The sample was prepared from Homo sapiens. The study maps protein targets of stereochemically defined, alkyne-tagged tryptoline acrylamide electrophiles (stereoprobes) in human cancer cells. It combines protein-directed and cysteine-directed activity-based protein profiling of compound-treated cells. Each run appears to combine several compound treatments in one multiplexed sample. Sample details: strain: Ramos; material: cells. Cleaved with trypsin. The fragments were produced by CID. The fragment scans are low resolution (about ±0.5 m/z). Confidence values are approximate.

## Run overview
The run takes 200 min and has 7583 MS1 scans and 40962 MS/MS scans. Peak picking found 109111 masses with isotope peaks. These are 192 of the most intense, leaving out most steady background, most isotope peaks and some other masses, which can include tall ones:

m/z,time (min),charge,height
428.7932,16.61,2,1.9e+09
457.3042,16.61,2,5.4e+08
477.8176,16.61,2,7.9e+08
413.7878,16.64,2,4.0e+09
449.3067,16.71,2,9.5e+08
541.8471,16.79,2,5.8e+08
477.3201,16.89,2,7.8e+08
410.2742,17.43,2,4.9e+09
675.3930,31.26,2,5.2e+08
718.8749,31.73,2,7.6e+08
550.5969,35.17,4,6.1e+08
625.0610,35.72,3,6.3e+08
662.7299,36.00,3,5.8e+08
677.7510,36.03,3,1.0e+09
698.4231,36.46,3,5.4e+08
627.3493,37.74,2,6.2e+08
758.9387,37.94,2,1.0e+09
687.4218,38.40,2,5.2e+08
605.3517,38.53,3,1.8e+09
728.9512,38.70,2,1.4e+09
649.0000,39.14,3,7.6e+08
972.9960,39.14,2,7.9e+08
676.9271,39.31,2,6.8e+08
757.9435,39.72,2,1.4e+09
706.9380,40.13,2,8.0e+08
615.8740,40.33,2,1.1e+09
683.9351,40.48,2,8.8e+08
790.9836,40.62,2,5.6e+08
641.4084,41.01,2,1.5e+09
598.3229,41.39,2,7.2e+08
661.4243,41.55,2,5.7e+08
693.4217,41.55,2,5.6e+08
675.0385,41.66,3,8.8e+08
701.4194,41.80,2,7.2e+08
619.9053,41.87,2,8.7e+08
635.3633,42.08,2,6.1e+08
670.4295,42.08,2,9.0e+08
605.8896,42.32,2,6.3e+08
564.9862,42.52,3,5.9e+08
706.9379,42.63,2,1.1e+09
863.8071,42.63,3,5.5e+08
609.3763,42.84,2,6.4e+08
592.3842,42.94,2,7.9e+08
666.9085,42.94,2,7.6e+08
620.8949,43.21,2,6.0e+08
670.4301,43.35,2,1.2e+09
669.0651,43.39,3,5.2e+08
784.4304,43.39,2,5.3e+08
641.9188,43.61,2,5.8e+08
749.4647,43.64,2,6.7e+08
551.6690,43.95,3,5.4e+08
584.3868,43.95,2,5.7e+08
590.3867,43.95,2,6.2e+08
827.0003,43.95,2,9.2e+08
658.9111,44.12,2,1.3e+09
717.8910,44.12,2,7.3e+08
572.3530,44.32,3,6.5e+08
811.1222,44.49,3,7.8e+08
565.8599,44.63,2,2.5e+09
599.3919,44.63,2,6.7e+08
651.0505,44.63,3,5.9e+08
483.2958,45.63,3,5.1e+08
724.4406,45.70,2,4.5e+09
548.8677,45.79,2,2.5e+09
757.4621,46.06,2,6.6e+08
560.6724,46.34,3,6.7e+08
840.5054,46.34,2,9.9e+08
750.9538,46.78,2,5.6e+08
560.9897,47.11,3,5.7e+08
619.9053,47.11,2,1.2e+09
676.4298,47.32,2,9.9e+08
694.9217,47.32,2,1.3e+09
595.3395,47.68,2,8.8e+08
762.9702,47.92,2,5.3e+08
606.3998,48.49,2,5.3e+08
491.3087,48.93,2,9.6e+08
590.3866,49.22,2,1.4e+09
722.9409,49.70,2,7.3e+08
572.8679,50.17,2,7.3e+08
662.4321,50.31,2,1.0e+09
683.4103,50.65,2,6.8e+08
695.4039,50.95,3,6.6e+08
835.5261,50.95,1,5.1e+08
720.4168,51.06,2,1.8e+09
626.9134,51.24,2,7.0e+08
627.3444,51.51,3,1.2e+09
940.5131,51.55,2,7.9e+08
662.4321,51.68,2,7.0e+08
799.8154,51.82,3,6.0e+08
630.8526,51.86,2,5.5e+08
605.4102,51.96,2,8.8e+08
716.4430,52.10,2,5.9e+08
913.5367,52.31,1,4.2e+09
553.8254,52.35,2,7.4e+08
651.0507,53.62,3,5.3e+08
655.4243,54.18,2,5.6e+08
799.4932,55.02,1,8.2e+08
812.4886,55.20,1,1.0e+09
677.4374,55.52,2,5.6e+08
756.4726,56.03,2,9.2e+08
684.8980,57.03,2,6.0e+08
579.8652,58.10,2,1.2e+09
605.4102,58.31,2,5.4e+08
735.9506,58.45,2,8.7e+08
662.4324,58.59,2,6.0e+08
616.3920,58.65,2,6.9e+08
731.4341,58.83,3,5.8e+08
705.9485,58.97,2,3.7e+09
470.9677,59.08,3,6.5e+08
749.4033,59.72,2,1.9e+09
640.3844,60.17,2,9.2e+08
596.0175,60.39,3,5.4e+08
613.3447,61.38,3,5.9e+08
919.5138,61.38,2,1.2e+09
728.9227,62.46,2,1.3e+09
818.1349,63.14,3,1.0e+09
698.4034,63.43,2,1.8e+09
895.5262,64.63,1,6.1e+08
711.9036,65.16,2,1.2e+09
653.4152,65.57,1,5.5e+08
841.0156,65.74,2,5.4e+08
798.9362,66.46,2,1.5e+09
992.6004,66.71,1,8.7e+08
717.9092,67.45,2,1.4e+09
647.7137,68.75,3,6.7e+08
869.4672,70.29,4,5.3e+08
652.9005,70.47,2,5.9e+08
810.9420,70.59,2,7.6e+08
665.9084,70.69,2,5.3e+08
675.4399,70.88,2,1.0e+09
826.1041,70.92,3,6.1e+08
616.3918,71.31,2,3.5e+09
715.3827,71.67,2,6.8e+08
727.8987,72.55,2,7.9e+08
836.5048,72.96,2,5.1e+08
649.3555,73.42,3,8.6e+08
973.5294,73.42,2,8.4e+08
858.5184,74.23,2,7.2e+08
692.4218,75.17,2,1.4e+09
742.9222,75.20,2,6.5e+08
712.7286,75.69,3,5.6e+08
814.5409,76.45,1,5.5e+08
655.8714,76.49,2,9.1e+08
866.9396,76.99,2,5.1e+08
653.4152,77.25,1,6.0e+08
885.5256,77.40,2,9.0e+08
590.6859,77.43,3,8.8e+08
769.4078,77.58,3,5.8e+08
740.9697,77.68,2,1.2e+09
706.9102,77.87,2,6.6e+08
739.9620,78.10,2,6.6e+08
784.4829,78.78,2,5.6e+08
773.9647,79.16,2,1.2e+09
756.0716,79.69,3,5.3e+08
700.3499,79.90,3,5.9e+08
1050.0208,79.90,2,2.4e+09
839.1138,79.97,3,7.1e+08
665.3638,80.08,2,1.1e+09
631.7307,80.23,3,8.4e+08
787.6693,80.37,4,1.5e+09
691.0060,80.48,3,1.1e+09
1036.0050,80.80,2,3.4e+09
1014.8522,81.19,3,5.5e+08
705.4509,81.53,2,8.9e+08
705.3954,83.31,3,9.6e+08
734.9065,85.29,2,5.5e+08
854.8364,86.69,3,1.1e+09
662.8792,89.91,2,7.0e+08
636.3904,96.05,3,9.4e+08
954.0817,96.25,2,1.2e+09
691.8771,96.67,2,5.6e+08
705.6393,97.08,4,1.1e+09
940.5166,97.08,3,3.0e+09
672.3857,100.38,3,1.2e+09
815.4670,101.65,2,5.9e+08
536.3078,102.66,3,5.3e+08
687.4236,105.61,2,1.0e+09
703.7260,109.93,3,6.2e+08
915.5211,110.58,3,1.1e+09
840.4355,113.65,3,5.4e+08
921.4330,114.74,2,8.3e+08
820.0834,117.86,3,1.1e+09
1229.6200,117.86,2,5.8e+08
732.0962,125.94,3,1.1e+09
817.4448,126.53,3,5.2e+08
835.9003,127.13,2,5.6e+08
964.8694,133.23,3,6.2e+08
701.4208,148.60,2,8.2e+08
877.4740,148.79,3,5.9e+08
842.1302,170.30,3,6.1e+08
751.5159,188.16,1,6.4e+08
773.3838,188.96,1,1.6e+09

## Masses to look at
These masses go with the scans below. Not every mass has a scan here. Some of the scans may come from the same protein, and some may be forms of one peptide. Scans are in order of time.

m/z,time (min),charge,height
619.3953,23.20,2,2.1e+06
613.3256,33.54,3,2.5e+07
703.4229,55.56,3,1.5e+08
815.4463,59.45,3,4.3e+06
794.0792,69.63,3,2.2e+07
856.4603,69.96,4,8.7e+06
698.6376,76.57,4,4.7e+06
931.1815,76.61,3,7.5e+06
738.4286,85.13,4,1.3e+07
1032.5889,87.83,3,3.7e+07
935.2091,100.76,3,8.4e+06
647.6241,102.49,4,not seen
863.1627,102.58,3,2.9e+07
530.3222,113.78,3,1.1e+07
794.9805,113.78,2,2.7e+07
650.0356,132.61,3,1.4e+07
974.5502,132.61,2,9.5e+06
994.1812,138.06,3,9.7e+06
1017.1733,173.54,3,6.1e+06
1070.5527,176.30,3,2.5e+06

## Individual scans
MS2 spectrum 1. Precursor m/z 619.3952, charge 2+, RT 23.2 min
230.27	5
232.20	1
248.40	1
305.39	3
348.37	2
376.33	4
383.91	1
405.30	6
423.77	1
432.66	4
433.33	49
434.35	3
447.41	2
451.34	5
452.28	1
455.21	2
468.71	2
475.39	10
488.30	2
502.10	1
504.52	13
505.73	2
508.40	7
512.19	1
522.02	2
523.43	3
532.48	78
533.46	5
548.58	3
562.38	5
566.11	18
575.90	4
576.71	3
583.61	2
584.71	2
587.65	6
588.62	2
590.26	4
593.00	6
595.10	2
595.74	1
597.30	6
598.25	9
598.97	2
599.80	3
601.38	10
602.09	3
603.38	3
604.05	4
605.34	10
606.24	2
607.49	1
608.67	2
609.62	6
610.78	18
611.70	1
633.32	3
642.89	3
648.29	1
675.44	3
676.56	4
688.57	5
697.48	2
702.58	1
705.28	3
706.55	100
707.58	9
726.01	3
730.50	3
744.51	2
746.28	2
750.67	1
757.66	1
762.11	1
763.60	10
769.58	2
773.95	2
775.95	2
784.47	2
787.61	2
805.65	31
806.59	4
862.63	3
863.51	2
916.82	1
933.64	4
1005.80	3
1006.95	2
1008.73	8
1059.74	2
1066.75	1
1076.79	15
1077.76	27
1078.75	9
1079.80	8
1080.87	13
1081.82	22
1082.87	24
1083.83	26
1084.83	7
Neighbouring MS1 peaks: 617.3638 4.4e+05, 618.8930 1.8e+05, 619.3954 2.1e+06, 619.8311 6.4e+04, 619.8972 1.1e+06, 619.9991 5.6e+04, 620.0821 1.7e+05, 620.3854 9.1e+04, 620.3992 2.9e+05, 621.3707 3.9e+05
Peak annotations: 451.34 y1 +K[+304.2071]; 508.40 y2 +G; 605.34 y3 +P; 676.56 y4 +A; 862.63 y6 +SV; 376.33 b1 +[+304.2071]-A; 562.38 b3 +SV; 633.32 b4 +A; 730.50 b5 +P; 787.61 b6 +G; 433.33 y1-H2O; 452.28 y1 iso1; 606.24 y3 iso1; 863.51 y6 iso1
Best candidate: [+304.2071]-ASVAPGK[+304.2071]
Confidence in the match: 65%
Lower-ranked matches: [+304.2071]-AGPLSGK[+304.2071] 10%
More than one sequence is compatible with the scan.

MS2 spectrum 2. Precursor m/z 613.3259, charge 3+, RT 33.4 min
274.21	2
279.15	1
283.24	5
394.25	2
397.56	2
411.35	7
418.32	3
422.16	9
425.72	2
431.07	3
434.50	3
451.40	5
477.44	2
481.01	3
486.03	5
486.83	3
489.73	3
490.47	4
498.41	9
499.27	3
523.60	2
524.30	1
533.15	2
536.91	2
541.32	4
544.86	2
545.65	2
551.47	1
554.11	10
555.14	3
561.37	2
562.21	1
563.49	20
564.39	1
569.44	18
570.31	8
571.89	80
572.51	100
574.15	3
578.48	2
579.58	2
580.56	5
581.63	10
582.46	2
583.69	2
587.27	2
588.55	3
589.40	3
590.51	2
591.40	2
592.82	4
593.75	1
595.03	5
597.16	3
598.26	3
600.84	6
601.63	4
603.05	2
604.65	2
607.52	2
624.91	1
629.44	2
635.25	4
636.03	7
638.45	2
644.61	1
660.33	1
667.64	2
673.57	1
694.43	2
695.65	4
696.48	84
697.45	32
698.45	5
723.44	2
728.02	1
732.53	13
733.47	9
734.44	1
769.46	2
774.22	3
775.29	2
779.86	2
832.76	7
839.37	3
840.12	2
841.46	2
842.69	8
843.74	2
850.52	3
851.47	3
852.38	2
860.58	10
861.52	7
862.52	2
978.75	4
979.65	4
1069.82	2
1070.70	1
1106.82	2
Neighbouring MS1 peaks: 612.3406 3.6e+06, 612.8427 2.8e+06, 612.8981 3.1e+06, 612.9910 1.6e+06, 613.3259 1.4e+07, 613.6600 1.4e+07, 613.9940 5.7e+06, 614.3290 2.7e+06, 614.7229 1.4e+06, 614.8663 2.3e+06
Peak annotations: 411.35 y3 +HVR; 498.41 y4 +S; 569.44 y5 +A; 732.53 y6 +Y; 860.58 y7 +Q; 571.89 y10^2 +PGQ; 418.32 b1 +[+304.2071]-L; 581.63 b2 +Y; 696.48 b3 +D; 850.52 b5 +PG; 978.75 b6 +Q; 554.11 b7^2 +Q; 563.49 b2-H2O; 422.16 y7-H2O^2 or y7-NH3^2; 499.27 y4 iso1; 564.39 b2-H2O iso1; 570.31 y5 iso1; 582.46 b2 iso1; 697.45 b3 iso1; 861.52 y7 iso1
Best candidate: [+304.2071]-LYDPGQQYASHVR
Confidence in the match: 99%

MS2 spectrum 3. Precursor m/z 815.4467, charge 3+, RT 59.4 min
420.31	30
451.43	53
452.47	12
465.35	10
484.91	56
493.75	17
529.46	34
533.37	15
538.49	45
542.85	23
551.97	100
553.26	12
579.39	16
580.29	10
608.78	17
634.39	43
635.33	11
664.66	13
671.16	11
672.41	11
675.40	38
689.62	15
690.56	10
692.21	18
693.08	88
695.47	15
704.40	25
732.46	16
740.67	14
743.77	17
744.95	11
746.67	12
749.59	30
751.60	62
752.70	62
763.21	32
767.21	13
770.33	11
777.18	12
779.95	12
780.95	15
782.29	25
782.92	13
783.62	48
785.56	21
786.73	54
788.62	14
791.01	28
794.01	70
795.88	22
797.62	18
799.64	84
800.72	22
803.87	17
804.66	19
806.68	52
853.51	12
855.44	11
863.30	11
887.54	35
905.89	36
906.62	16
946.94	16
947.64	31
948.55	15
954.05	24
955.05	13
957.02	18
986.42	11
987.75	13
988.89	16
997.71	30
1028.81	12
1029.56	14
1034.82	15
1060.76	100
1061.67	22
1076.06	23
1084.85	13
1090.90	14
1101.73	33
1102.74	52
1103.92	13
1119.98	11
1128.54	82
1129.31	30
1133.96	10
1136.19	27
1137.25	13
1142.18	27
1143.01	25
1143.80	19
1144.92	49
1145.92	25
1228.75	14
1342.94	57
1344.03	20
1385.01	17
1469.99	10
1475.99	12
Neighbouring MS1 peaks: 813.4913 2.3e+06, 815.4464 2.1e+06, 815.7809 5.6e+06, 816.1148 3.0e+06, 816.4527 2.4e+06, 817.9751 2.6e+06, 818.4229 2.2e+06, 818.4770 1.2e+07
Peak annotations: 451.43 y1 +K[+304.2071]; 538.49 y2 +S; 675.40 y3 +H; 788.62 y4 +L; 1102.74 y7 +PGC[+57.0215]; 551.97 y7^2; 693.08 y10^2 +PAN; 905.89 y14^2; 420.31 b1 +[+304.2071]-D; 533.37 b2 +I; 634.39 b3 +T; 947.64 b6 +PSE; 1060.76 b7 +L; 579.39 b8^2 +P; 1228.75 b9 +A; 1342.94 b10 +N; 954.05 b15^2; 997.71 b16^2 +S; 452.47 y1 iso1; 635.33 b3 iso1; 948.55 b6 iso1; 1061.67 b7 iso1; 1103.92 y7 iso1; 1344.03 b10 iso1
Best candidate: [+304.2071]-DITPSELPANPGC[+57.0215]LHSK[+304.2071]
Confidence in the match: 99%

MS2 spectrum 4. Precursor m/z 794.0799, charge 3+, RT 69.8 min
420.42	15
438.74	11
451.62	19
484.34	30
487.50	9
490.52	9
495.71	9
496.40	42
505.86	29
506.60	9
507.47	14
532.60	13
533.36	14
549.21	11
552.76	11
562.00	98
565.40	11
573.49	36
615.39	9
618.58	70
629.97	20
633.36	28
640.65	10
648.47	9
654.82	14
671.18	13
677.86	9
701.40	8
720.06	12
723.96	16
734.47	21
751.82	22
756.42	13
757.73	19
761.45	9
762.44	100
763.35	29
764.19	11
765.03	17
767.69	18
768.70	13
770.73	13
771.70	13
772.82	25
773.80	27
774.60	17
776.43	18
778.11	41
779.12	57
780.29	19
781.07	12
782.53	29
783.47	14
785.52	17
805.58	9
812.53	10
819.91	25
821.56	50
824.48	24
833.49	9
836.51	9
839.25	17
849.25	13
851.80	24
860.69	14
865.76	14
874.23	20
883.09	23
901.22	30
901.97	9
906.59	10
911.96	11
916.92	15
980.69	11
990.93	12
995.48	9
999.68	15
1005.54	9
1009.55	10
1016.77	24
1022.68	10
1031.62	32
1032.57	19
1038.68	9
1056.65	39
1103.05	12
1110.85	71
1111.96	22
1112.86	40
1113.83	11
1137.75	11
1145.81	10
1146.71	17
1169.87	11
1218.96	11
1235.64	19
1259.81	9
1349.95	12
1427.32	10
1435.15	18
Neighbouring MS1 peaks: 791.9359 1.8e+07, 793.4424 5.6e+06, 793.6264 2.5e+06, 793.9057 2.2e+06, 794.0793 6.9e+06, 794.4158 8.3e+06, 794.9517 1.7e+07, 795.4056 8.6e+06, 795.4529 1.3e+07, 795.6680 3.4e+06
Peak annotations: 633.36 y6; 734.47 y7 +T; 821.56 y8 +S; 1031.62 y10 +PL; 573.49 y11^2 +N; 629.97 y12^2 +I; 507.47 b2 +[+304.2071]-TT; 1009.55 b7; 1235.64 b9 +II; 618.58 b9^2; 723.96 b11^2 +NP; 615.39 y6-H2O; 833.49 b5-H2O; 562.00 b8^2 or y5; 1032.57 y10 iso1
Best candidate: [+304.2071]-TTPC[+57.0215]SSAIINPLSTAGNSER
Confidence in the match: 99%

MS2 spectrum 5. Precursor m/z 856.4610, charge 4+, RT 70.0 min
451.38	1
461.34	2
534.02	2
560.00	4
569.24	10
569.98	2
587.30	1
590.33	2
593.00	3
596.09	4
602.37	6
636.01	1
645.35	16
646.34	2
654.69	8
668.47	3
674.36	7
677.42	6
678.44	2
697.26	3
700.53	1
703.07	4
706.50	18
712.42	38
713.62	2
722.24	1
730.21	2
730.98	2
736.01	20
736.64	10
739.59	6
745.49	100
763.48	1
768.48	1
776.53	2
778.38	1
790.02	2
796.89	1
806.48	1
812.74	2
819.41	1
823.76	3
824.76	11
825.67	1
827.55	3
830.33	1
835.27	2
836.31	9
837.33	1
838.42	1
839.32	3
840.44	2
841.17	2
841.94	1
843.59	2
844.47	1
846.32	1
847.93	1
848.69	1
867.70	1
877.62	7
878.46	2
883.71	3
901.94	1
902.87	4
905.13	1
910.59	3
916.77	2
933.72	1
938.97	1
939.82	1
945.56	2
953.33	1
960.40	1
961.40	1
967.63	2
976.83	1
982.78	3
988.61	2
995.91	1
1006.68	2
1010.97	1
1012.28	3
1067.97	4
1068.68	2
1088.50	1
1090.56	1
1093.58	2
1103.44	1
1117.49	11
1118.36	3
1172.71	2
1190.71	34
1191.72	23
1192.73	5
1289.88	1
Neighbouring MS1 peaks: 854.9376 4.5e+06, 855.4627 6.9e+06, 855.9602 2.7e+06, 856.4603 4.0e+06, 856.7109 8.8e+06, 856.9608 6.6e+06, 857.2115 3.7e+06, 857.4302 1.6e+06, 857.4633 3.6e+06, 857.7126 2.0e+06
Peak annotations: 677.42 y6; 877.62 y8 +TV; 1006.68 y9 +E; 1190.71 y11 +PS; 596.09 y11^2; 654.69 b9^2; 736.01 b10^2 +Y; 902.87 b13^2 +PHV; 1067.97 b16^2 +ESN; 712.42 b16^3; 1117.49 b17^2 +V; 745.49 b17^3; 645.35 b14^3 or y12^2; 706.50 y19^3 or b16-H2O^3; 678.44 y6 iso1; 878.46 y8 iso1; 1191.72 y11 iso1
Best candidate: [+304.2071]-RPALPVQLQYPHVESNVPSETVSEASQR
Confidence in the match: 98%

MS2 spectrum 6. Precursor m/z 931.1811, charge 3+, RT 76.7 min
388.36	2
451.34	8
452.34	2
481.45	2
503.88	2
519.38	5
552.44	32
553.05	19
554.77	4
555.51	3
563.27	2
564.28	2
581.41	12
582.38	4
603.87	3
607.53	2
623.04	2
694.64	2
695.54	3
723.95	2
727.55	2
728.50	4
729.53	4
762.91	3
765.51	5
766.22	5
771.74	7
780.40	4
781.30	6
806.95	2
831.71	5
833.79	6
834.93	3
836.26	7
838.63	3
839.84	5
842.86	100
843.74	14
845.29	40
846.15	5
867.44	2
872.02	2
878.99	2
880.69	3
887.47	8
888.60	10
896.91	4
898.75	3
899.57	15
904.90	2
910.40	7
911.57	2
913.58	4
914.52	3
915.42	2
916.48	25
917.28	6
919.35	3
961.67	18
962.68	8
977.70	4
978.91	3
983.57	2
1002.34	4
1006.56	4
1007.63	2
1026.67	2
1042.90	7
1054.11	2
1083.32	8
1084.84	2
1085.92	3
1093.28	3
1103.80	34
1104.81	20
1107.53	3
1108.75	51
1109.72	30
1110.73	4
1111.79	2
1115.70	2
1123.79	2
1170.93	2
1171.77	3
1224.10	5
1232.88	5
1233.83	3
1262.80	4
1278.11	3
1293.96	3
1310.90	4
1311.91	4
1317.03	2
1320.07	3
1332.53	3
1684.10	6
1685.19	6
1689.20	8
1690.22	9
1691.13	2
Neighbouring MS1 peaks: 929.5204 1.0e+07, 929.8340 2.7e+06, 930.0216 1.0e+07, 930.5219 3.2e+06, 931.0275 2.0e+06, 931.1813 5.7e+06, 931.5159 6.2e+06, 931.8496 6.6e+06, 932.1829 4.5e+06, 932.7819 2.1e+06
Peak annotations: 451.34 y1 +K[+304.2071]; 607.53 y3 +GV; 694.64 y4 +S; 838.63 y6 +GS; 1103.80 y9 +PPA; 552.44 y9^2; 1232.88 y10 +E; 765.51 y13^2 +PSL; 1684.10 y15 +PG; 842.86 y15^2; 916.48 y16^2 +F; 961.67 b7; 1108.75 b8 +F; 1262.80 b10 +PG; 845.29 b14^2; 977.70 b17^2 +PPA; 1093.28 b20^2 +GSS; 452.34 y1 iso1; 962.68 b7 iso1; 1104.81 y9 iso1; 1109.72 b8 iso1; 1233.83 y10 iso1; 1685.19 y15 iso1
Best candidate: K[+304.2071]DGADAVFPGPSLEPPAGSSGVK[+304.2071]
Confidence in the match: 98%

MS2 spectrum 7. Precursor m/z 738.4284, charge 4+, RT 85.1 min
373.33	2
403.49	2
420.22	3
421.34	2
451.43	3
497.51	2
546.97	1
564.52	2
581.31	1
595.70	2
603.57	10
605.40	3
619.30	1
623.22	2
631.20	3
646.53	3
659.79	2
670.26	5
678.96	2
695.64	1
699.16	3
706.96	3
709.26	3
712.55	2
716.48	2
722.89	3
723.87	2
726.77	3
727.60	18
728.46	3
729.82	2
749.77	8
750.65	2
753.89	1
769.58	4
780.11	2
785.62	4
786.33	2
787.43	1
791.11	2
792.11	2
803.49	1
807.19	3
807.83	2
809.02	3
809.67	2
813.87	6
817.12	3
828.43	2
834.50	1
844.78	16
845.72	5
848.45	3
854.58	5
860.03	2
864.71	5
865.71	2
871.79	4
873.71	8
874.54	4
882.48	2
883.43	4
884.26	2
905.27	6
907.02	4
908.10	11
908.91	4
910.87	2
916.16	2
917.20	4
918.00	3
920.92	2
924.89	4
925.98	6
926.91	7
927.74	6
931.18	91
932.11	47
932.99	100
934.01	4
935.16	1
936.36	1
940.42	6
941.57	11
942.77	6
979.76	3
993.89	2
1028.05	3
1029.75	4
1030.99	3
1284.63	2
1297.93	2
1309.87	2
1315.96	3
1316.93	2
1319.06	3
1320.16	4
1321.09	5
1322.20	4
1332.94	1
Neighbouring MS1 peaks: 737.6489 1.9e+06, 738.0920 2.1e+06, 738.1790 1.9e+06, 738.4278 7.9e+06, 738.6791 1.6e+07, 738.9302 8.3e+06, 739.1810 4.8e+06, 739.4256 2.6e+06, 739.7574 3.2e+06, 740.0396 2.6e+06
Peak annotations: 603.57 y8^2; 844.78 y16^3; 420.22 b1 +[+304.2071]-D; 646.53 b3 +LI; 727.60 b7^2; 809.02 b8^2 +Y; 873.71 b9^2 +E
Best candidate: [+304.2071]-DLIMK[+304.2071]EDYELVSTK[+304.2071]PTR
Confidence in the match: 99%

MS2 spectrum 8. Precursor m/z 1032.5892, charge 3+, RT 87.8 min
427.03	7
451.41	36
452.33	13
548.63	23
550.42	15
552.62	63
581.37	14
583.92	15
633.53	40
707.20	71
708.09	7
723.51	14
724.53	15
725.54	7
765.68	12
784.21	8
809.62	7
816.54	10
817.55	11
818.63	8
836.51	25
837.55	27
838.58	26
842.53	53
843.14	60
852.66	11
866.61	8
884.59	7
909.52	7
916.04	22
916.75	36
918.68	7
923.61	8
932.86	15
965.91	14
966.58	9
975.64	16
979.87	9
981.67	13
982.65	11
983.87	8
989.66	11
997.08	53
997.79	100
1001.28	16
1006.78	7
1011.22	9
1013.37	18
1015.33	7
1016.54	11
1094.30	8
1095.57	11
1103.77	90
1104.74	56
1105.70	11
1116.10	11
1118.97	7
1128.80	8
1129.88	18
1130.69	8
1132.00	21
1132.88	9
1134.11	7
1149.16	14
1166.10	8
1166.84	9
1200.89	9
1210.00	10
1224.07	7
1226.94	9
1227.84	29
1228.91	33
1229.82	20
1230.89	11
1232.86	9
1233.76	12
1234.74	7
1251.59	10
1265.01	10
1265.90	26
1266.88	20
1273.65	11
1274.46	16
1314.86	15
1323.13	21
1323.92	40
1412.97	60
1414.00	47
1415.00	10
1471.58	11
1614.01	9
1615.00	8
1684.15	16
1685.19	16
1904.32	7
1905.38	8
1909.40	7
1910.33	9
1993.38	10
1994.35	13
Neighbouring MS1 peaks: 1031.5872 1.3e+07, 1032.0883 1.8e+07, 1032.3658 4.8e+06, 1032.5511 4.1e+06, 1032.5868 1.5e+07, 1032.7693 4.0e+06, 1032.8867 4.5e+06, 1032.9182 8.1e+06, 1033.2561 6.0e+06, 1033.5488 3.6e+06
Relative to scan 6, this peptide measures about 304.22 Da heavier. Shared peaks include scan 6's y6, y9, y9^2, y10, y13^2, y15, y15^2 and y16^2. Moved by the same mass, divided by the ion's charge: that scan's b7 to 1265.90, b8 to 1412.97, b14^2 to 997.08, b17^2 to 1129.88.
Peak annotations: 451.41 y1 +K[+304.2071]; 550.42 y2 +V; 838.58 y6; 1006.78 y8 +PA; 1103.77 y9 +P; 552.62 y9^2; 1232.86 y10 +E; 765.68 y13^2 +PSL; 1684.15 y15 +PG; 842.53 y15^2; 916.04 y16^2 +F; 965.91 y17^2 +V; 1001.28 y18^2 +A; 852.66 b2 +[+304.2071]-K[+304.2071]D; 427.03 b2^2; 548.63 b5^2 +GAD; 1166.84 b6 +A; 583.92 b6^2; 1265.90 b7 +V; 633.53 b7^2; 1412.97 b8 +F; 707.20 b8^2; 784.21 b10^2 +PG; 932.86 b13^2 +PSL; 997.08 b14^2 +E; 1129.88 b17^2 +PPA; 1273.65 b21^2; 989.66 y8-NH3; 923.61 b13-H2O^2; 1265.01 b21-H2O^2; 452.33 y1 iso1; 1104.74 y9 iso1; 1266.88 b7 iso1; 1414.00 b8 iso1; 1685.19 y15 iso1
Best candidate: [+304.2071]-K[+304.2071]DGADAVFPGPSLEPPAGSSGVK[+304.2071]
Confidence in the match: 90%

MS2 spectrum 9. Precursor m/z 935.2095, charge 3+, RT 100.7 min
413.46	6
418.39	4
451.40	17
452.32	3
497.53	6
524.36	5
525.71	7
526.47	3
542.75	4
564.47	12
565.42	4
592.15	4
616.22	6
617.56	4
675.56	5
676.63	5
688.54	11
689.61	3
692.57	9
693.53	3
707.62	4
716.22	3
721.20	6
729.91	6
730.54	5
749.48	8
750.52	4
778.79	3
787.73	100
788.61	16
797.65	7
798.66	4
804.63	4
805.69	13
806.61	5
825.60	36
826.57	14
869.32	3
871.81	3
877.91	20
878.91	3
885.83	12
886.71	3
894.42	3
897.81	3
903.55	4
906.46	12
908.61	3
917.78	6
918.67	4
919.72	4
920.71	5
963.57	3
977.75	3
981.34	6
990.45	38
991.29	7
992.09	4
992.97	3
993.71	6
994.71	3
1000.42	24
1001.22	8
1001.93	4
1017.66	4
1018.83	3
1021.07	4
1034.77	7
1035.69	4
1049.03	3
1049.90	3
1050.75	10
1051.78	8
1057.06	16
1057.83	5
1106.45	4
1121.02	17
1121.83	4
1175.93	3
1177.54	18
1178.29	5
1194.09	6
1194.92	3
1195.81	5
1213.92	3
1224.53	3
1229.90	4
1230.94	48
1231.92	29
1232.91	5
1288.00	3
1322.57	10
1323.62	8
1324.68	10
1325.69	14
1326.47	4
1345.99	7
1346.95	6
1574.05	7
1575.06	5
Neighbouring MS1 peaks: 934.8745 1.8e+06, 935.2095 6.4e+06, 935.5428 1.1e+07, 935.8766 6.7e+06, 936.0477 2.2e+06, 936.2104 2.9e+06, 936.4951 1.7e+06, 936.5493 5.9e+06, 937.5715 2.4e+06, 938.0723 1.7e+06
Peak annotations: 451.40 y1 +K[+304.2071]; 564.47 y2 +L; 692.57 y3 +Q; 805.69 y4 +L; 920.71 y5 +D; 1034.77 y6 +N; 1230.94 y8 +PV; 877.91 y13^2; 906.46 y14^2 +G; 990.45 y16^2 +PA; 418.39 b1 +[+304.2071]-L; 617.56 b3 +AQ; 688.54 b4 +A; 825.60 b5 +H; 993.71 b7 +PA; 1050.75 b8 +G; 1574.05 b13; 787.73 b13^2; 885.83 b15^2 +PV; 1000.42 b17^2 +ND; 1057.06 b18^2 +L; 1121.02 b19^2 +Q; 1177.54 b20^2 +L; 675.56 y3-NH3; 1017.66 y6-NH3; 452.32 y1 iso1; 565.42 y2 iso1; 689.61 b4 iso1; 693.53 y3 iso1; 806.61 y4 iso1; 826.57 b5 iso1; 994.71 b7 iso1; 1035.69 y6 iso1; 1051.78 b8 iso1; 1231.92 y8 iso1; 1575.06 b13 iso1
Best candidate: [+304.2071]-LAQAHPAGPPTLDPVNDLQLK[+304.2071]
Confidence in the match: 99%

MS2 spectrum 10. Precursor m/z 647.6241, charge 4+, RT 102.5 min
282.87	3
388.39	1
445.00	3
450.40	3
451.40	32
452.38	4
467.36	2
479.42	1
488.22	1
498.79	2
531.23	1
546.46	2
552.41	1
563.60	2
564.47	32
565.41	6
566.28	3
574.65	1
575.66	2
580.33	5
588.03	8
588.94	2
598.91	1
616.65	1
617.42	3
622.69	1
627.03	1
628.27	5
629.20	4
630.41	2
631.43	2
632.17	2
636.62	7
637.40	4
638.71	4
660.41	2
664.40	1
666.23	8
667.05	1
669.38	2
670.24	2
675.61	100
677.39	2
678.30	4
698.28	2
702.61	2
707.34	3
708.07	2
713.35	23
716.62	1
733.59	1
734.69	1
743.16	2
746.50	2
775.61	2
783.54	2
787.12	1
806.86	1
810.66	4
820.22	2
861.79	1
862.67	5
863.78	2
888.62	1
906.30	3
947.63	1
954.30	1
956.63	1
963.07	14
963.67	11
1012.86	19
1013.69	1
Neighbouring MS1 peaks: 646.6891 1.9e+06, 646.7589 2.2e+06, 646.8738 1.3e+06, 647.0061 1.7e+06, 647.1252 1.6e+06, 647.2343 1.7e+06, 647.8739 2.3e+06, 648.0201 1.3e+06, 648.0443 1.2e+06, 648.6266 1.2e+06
Peak annotations: 451.40 y1 +K[+304.2071]; 564.47 y2 +L; 282.87 y2^2; 707.34 y10^2; 631.43 b9^2; 862.67 b13^2; 963.07 b15^2 +SN; 1012.86 b16^2 +V; 452.38 y1 iso1; 565.41 y2 iso1
Best candidate: [+304.2071]-ELVELSQASPHDISNVLK[+304.2071]
Confidence in the match: 99%

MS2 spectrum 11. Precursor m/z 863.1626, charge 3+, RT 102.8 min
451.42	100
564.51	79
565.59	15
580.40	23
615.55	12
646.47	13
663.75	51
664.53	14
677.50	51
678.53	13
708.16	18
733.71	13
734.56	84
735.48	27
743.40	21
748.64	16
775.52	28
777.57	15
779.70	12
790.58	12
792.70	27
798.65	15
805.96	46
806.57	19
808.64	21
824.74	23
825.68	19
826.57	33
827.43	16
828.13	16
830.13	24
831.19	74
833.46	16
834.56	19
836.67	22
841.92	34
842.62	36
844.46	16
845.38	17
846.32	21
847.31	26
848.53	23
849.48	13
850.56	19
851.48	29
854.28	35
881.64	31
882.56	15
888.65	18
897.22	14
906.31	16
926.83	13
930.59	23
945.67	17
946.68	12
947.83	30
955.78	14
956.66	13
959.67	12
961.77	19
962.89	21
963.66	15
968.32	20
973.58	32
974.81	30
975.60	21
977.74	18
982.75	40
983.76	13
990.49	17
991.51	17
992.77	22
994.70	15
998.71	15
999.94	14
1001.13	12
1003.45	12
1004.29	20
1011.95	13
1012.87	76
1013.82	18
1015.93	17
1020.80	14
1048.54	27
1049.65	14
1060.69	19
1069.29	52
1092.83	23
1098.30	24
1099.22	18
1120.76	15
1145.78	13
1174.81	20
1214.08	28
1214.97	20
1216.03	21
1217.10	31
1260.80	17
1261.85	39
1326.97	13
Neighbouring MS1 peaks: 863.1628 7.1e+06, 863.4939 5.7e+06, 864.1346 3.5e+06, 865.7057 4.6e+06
The same neutral mass as scan 10, at another charge and at about the same time. The peaks in common include scan 10's b16^2, y1 and y2.
Peak annotations: 451.42 y1 +K[+304.2071]; 564.51 y2 +L; 777.57 y4 +NV; 977.74 y6 +IS; 1092.83 y7 +D; 850.56 y13^2; 646.47 b3 +[+304.2071]-ELV; 775.52 b4 +E; 888.65 b5 +L; 1174.81 b8 +SQA; 1261.85 b9 +S; 748.64 b11^2 +PH; 805.96 b12^2 +D; 906.31 b14^2 +IS; 1012.87 b16^2 +NV; 1069.29 b17^2 +L; 959.67 y6-H2O; 663.75 y3 or y9^2; 565.59 y2 iso1
Best candidate: [+304.2071]-ELVELSQASPHDISNVLK[+304.2071]
Confidence in the match: 99%

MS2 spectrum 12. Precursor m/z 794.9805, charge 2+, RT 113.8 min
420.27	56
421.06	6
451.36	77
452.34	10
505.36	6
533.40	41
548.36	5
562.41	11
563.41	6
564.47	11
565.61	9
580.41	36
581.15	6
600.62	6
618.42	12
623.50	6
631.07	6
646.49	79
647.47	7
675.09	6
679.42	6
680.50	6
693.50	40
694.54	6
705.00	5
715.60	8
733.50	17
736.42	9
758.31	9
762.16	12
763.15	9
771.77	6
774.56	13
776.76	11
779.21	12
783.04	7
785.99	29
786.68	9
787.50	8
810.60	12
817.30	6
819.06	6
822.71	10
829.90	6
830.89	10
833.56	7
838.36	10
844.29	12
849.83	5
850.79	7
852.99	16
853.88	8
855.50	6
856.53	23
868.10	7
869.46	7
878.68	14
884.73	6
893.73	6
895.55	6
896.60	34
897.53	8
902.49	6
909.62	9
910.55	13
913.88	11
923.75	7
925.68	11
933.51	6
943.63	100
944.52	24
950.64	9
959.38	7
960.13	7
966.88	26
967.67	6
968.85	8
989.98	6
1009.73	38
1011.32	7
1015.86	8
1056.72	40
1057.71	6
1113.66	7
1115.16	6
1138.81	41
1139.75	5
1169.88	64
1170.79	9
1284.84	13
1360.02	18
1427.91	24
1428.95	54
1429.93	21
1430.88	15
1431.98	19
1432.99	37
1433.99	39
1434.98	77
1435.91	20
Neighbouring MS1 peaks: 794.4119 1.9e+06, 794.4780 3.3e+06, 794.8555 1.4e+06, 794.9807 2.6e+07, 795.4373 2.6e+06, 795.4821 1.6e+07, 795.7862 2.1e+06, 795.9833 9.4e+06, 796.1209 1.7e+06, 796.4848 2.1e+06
Peak annotations: 451.36 y1 +K[+304.2071]; 580.41 y2 +E; 693.50 y3 +L; 856.53 y4 +Y; 943.63 y5 +S; 1056.72 y6 +I; 1169.88 y7 +L; 420.27 b1 +[+304.2071]-D; 533.40 b2 +L; 646.49 b3 +I; 733.50 b4 +S; 896.60 b5 +Y; 1009.73 b6 +L; 1138.81 b7 +E; 562.41 y2-H2O; 715.60 b4-H2O; 505.36 a2; 618.42 a3; 785.99 precursor-H2O^2; 452.34 y1 iso1; 647.47 b3 iso1; 694.54 y3 iso1; 897.53 b5 iso1; 944.52 y5 iso1; 1057.71 y6 iso1; 1139.75 b7 iso1; 1170.79 y7 iso1
Best candidate: [+304.2071]-DLISYLEK[+304.2071]
Confidence in the match: 95%

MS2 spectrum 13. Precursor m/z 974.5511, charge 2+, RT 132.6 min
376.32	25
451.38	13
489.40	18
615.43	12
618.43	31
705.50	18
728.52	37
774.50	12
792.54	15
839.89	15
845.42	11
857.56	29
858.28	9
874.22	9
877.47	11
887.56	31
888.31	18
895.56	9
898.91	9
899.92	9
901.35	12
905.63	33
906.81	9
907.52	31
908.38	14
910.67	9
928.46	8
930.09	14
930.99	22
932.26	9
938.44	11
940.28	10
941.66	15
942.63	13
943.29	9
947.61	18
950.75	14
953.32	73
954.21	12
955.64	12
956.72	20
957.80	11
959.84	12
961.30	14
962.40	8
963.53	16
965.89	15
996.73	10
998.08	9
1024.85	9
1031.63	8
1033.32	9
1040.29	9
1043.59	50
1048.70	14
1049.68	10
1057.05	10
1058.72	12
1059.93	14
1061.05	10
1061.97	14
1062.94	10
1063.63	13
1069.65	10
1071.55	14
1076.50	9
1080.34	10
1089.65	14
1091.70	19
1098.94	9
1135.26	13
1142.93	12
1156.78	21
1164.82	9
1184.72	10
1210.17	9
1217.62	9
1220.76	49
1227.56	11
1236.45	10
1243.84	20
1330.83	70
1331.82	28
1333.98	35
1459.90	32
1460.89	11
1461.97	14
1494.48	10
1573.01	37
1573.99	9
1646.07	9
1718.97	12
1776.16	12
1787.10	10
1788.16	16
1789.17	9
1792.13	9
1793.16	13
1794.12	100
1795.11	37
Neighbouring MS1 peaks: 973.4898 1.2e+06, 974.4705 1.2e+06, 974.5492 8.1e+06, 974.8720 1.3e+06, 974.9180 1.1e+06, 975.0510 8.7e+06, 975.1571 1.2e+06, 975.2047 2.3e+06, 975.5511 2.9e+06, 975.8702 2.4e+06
Peak annotations: 615.43 y5; 728.52 y6 +L; 857.56 y7 +E; 1043.59 y8 +W; 1156.78 y9 +L; 1243.84 y10 +S; 1330.83 y11 +S; 1459.90 y12 +E; 1573.01 y13 +L; 376.32 b1 +[+304.2071]-A; 489.40 b2 +L; 618.43 b3 +E; 705.50 b4 +S; 792.54 b5 +S; 905.63 b6 +L; 1091.70 b7 +W; 1220.76 b8 +E; 1333.98 b9 +L; 1461.97 b10 +Q; 1646.07 b12 +AL; 774.50 b5-H2O; 887.56 b6-H2O; 965.89 precursor-H2O^2; 906.81 b6 iso1; 1331.82 y11 iso1; 1460.89 y12 iso1; 1573.99 y13 iso1
Best candidate: [+304.2071]-ALESSLWELQALQR
Confidence in the match: 99%

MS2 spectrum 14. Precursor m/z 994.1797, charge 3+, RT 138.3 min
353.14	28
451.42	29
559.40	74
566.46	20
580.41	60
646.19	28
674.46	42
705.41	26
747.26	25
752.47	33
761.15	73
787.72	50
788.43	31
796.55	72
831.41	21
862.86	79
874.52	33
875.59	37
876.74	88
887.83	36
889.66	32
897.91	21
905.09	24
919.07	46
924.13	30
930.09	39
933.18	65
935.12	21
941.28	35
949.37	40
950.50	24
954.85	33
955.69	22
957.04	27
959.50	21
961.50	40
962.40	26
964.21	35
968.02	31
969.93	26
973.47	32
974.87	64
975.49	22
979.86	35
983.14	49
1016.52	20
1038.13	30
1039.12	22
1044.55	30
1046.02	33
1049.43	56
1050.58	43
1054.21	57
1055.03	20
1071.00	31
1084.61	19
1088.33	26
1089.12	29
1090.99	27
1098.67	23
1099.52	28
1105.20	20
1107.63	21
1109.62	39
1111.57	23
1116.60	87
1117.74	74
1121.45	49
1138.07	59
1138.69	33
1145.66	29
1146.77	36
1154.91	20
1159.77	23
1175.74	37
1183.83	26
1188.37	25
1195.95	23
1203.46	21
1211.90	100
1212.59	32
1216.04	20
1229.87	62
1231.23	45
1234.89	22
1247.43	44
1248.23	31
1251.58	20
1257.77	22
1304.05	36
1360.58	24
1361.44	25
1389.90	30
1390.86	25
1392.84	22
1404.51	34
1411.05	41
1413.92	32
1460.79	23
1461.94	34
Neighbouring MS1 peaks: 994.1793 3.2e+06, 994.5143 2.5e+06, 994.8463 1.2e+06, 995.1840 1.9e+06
Peak annotations: 559.40 y5; 674.46 y6 +D; 787.72 y7 +L; 874.52 y8 +S; 1116.60 y10 +NQ; 1229.87 y11 +L; 1389.90 y12 +C[+57.0215]; 1460.79 y13 +A; 975.49 y17^2; 1138.69 y20^2 +IVN; 705.41 b3 +[+304.2071]-RED; 1159.77 b7; 580.41 b7^2; 646.19 b8^2 +M; 761.15 b10^2 +TE; 796.55 b11^2 +A; 876.74 b12^2 +C[+57.0215]; 933.18 b13^2 +L; 1054.21 b15^2 +NQ; 1211.90 b18^2 +SLD; 1247.43 b19^2 +A; 1304.05 b20^2 +L; 1360.58 b21^2 +L; 1098.67 y10-H2O; 924.13 b13-H2O^2; 1117.74 y10 iso1; 1390.86 y12 iso1
Best candidate: [+304.2071]-REDIVNQMTEAC[+57.0215]LNQSLDALLSR
Confidence in the match: 99%

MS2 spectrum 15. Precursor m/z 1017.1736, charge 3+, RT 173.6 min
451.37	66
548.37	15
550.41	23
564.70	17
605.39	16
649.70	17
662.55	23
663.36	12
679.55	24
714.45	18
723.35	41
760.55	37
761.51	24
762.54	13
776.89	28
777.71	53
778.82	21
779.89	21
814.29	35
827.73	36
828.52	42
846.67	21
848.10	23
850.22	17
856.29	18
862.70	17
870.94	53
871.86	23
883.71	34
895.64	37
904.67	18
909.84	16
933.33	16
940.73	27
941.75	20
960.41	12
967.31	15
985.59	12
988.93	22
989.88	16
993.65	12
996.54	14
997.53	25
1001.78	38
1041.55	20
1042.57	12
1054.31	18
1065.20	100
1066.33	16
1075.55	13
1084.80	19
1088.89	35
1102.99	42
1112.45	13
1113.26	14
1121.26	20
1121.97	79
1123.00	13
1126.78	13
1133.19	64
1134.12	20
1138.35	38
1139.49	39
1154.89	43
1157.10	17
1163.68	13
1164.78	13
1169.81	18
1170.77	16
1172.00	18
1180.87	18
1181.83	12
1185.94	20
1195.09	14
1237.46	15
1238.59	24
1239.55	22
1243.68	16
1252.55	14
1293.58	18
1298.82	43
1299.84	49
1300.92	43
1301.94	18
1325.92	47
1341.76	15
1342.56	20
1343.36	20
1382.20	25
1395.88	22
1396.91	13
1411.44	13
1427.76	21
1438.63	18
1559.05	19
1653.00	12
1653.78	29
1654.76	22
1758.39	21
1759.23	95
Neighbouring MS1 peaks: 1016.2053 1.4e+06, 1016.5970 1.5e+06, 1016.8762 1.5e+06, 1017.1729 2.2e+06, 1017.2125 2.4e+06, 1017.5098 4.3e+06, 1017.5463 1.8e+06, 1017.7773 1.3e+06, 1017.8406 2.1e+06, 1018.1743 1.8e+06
Peak annotations: 548.37 y4; 662.55 y5 +N; 904.67 y7 +EL; 1395.88 y11; 1299.84 y22^2; 814.29 b4; 1243.68 b8; 1427.76 b10 +LA; 827.73 b12^2 +QV; 1138.35 b17^2; 663.36 y5 iso1; 1396.91 y11 iso1
Best candidate: [+304.2071]-FC[+57.0215]DSQDADLAQVESFQELNFLLR
Confidence in the match: 90%

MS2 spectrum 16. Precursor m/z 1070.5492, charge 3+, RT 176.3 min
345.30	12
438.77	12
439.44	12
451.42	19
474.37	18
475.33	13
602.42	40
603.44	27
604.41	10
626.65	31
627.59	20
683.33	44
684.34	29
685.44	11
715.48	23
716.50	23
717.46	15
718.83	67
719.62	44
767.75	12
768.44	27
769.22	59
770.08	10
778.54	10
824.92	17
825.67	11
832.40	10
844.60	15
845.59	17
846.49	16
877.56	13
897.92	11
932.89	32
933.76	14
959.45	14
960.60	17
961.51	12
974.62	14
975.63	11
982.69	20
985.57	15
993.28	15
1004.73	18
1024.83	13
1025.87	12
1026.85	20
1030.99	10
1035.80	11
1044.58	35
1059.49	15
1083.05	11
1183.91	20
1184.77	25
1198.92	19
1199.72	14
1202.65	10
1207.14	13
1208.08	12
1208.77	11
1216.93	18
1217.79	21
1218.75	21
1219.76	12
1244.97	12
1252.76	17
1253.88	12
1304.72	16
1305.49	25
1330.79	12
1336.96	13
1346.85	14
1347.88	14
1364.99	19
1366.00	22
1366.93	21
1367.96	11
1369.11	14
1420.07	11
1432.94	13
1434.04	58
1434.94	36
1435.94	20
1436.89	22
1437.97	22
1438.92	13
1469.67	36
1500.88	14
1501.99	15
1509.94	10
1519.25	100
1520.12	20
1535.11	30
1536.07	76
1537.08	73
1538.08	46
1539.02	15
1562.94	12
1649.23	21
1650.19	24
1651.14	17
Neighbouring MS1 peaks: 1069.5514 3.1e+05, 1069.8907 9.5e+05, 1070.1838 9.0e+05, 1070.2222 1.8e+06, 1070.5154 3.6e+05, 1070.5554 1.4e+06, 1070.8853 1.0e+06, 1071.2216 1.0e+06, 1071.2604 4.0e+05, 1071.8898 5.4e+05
Peak annotations: 345.30 y3 +AVR; 474.37 y4 +E; 602.42 y5 +Q; 715.48 y6 +I; 844.60 y7 +E; 1035.80 y18^2; 778.54 b5; 877.56 b6 +V; 1252.76 b9 +FDI; 1436.89 b11 +LA; 1536.07 b12 +V; 932.89 b15^2 +LQS; 1432.94 b23^2 or y12; 1253.88 b9 iso1; 1437.97 b11 iso1; 1537.08 b12 iso1
Best candidate: [+304.2071]-SEAN[+0.9840]AVFDILAVLQSEDQEEIQEAVR with an M+1 precursor
Confidence in the match: 70%

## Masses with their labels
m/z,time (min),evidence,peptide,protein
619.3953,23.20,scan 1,[+304.2071]-ASVAPGK[+304.2071] (uncertain),"HYLS1, if the peptide is right"
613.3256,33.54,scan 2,[+304.2071]-LYDPGQQYASHVR,ARHGAP45
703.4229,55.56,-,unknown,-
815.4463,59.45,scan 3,[+304.2071]-DITPSELPANPGC[+57.0215]LHSK[+304.2071],CLEC2D
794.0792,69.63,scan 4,[+304.2071]-TTPC[+57.0215]SSAIINPLSTAGNSER,RIPK2
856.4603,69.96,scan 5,[+304.2071]-RPALPVQLQYPHVESNVPSETVSEASQR,HYLS1
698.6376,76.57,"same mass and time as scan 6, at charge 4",K[+304.2071]DGADAVFPGPSLEPPAGSSGVK[+304.2071],ARHGAP45
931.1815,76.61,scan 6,K[+304.2071]DGADAVFPGPSLEPPAGSSGVK[+304.2071],ARHGAP45
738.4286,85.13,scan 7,[+304.2071]-DLIMK[+304.2071]EDYELVSTK[+304.2071]PTR,RIPK2
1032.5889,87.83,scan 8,[+304.2071]-K[+304.2071]DGADAVFPGPSLEPPAGSSGVK[+304.2071],ARHGAP45
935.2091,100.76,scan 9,[+304.2071]-LAQAHPAGPPTLDPVNDLQLK[+304.2071],SKIC2
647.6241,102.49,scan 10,[+304.2071]-ELVELSQASPHDISNVLK[+304.2071],ARHGAP45
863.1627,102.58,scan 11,[+304.2071]-ELVELSQASPHDISNVLK[+304.2071],ARHGAP45
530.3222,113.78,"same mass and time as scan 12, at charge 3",[+304.2071]-DLISYLEK[+304.2071],ARHGAP45 (or a close relative)
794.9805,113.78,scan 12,[+304.2071]-DLISYLEK[+304.2071],ARHGAP45 (or a close relative)
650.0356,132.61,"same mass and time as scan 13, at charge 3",[+304.2071]-ALESSLWELQALQR,NOC4L
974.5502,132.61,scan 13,[+304.2071]-ALESSLWELQALQR,NOC4L
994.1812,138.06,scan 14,[+304.2071]-REDIVNQMTEAC[+57.0215]LNQSLDALLSR,RIPK2
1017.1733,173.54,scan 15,[+304.2071]-FC[+57.0215]DSQDADLAQVESFQELNFLLR,CLEC2D
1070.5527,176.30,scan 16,[+304.2071]-SEAN[+0.9840]AVFDILAVLQSEDQEEIQEAVR with an M+1 precursor (uncertain),"NOC4L, if the peptide is right"

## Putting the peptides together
- Scans 2, 6, 8, 10, 11 and 12: 4 peptides of Rho GTPase-activating protein 45 (ARHGAP45, Q92619). These scans cover residues 35-57, 298-305, 533-545 and 817-834 of its 1136 residues. 1 of the peptides could also come from a close relative.
- Scans 3 and 15: 2 peptides of C-type lectin domain family 2 member D (CLEC2D, Q9UHP7). These scans cover residues 10-26 and 102-124 of its 191 residues.
- Scans 4, 7 and 14: 3 peptides of Receptor-interacting serine/threonine-protein kinase 2 (RIPK2, O43353). These scans cover residues 411-430 and 444-483 of its 540 residues.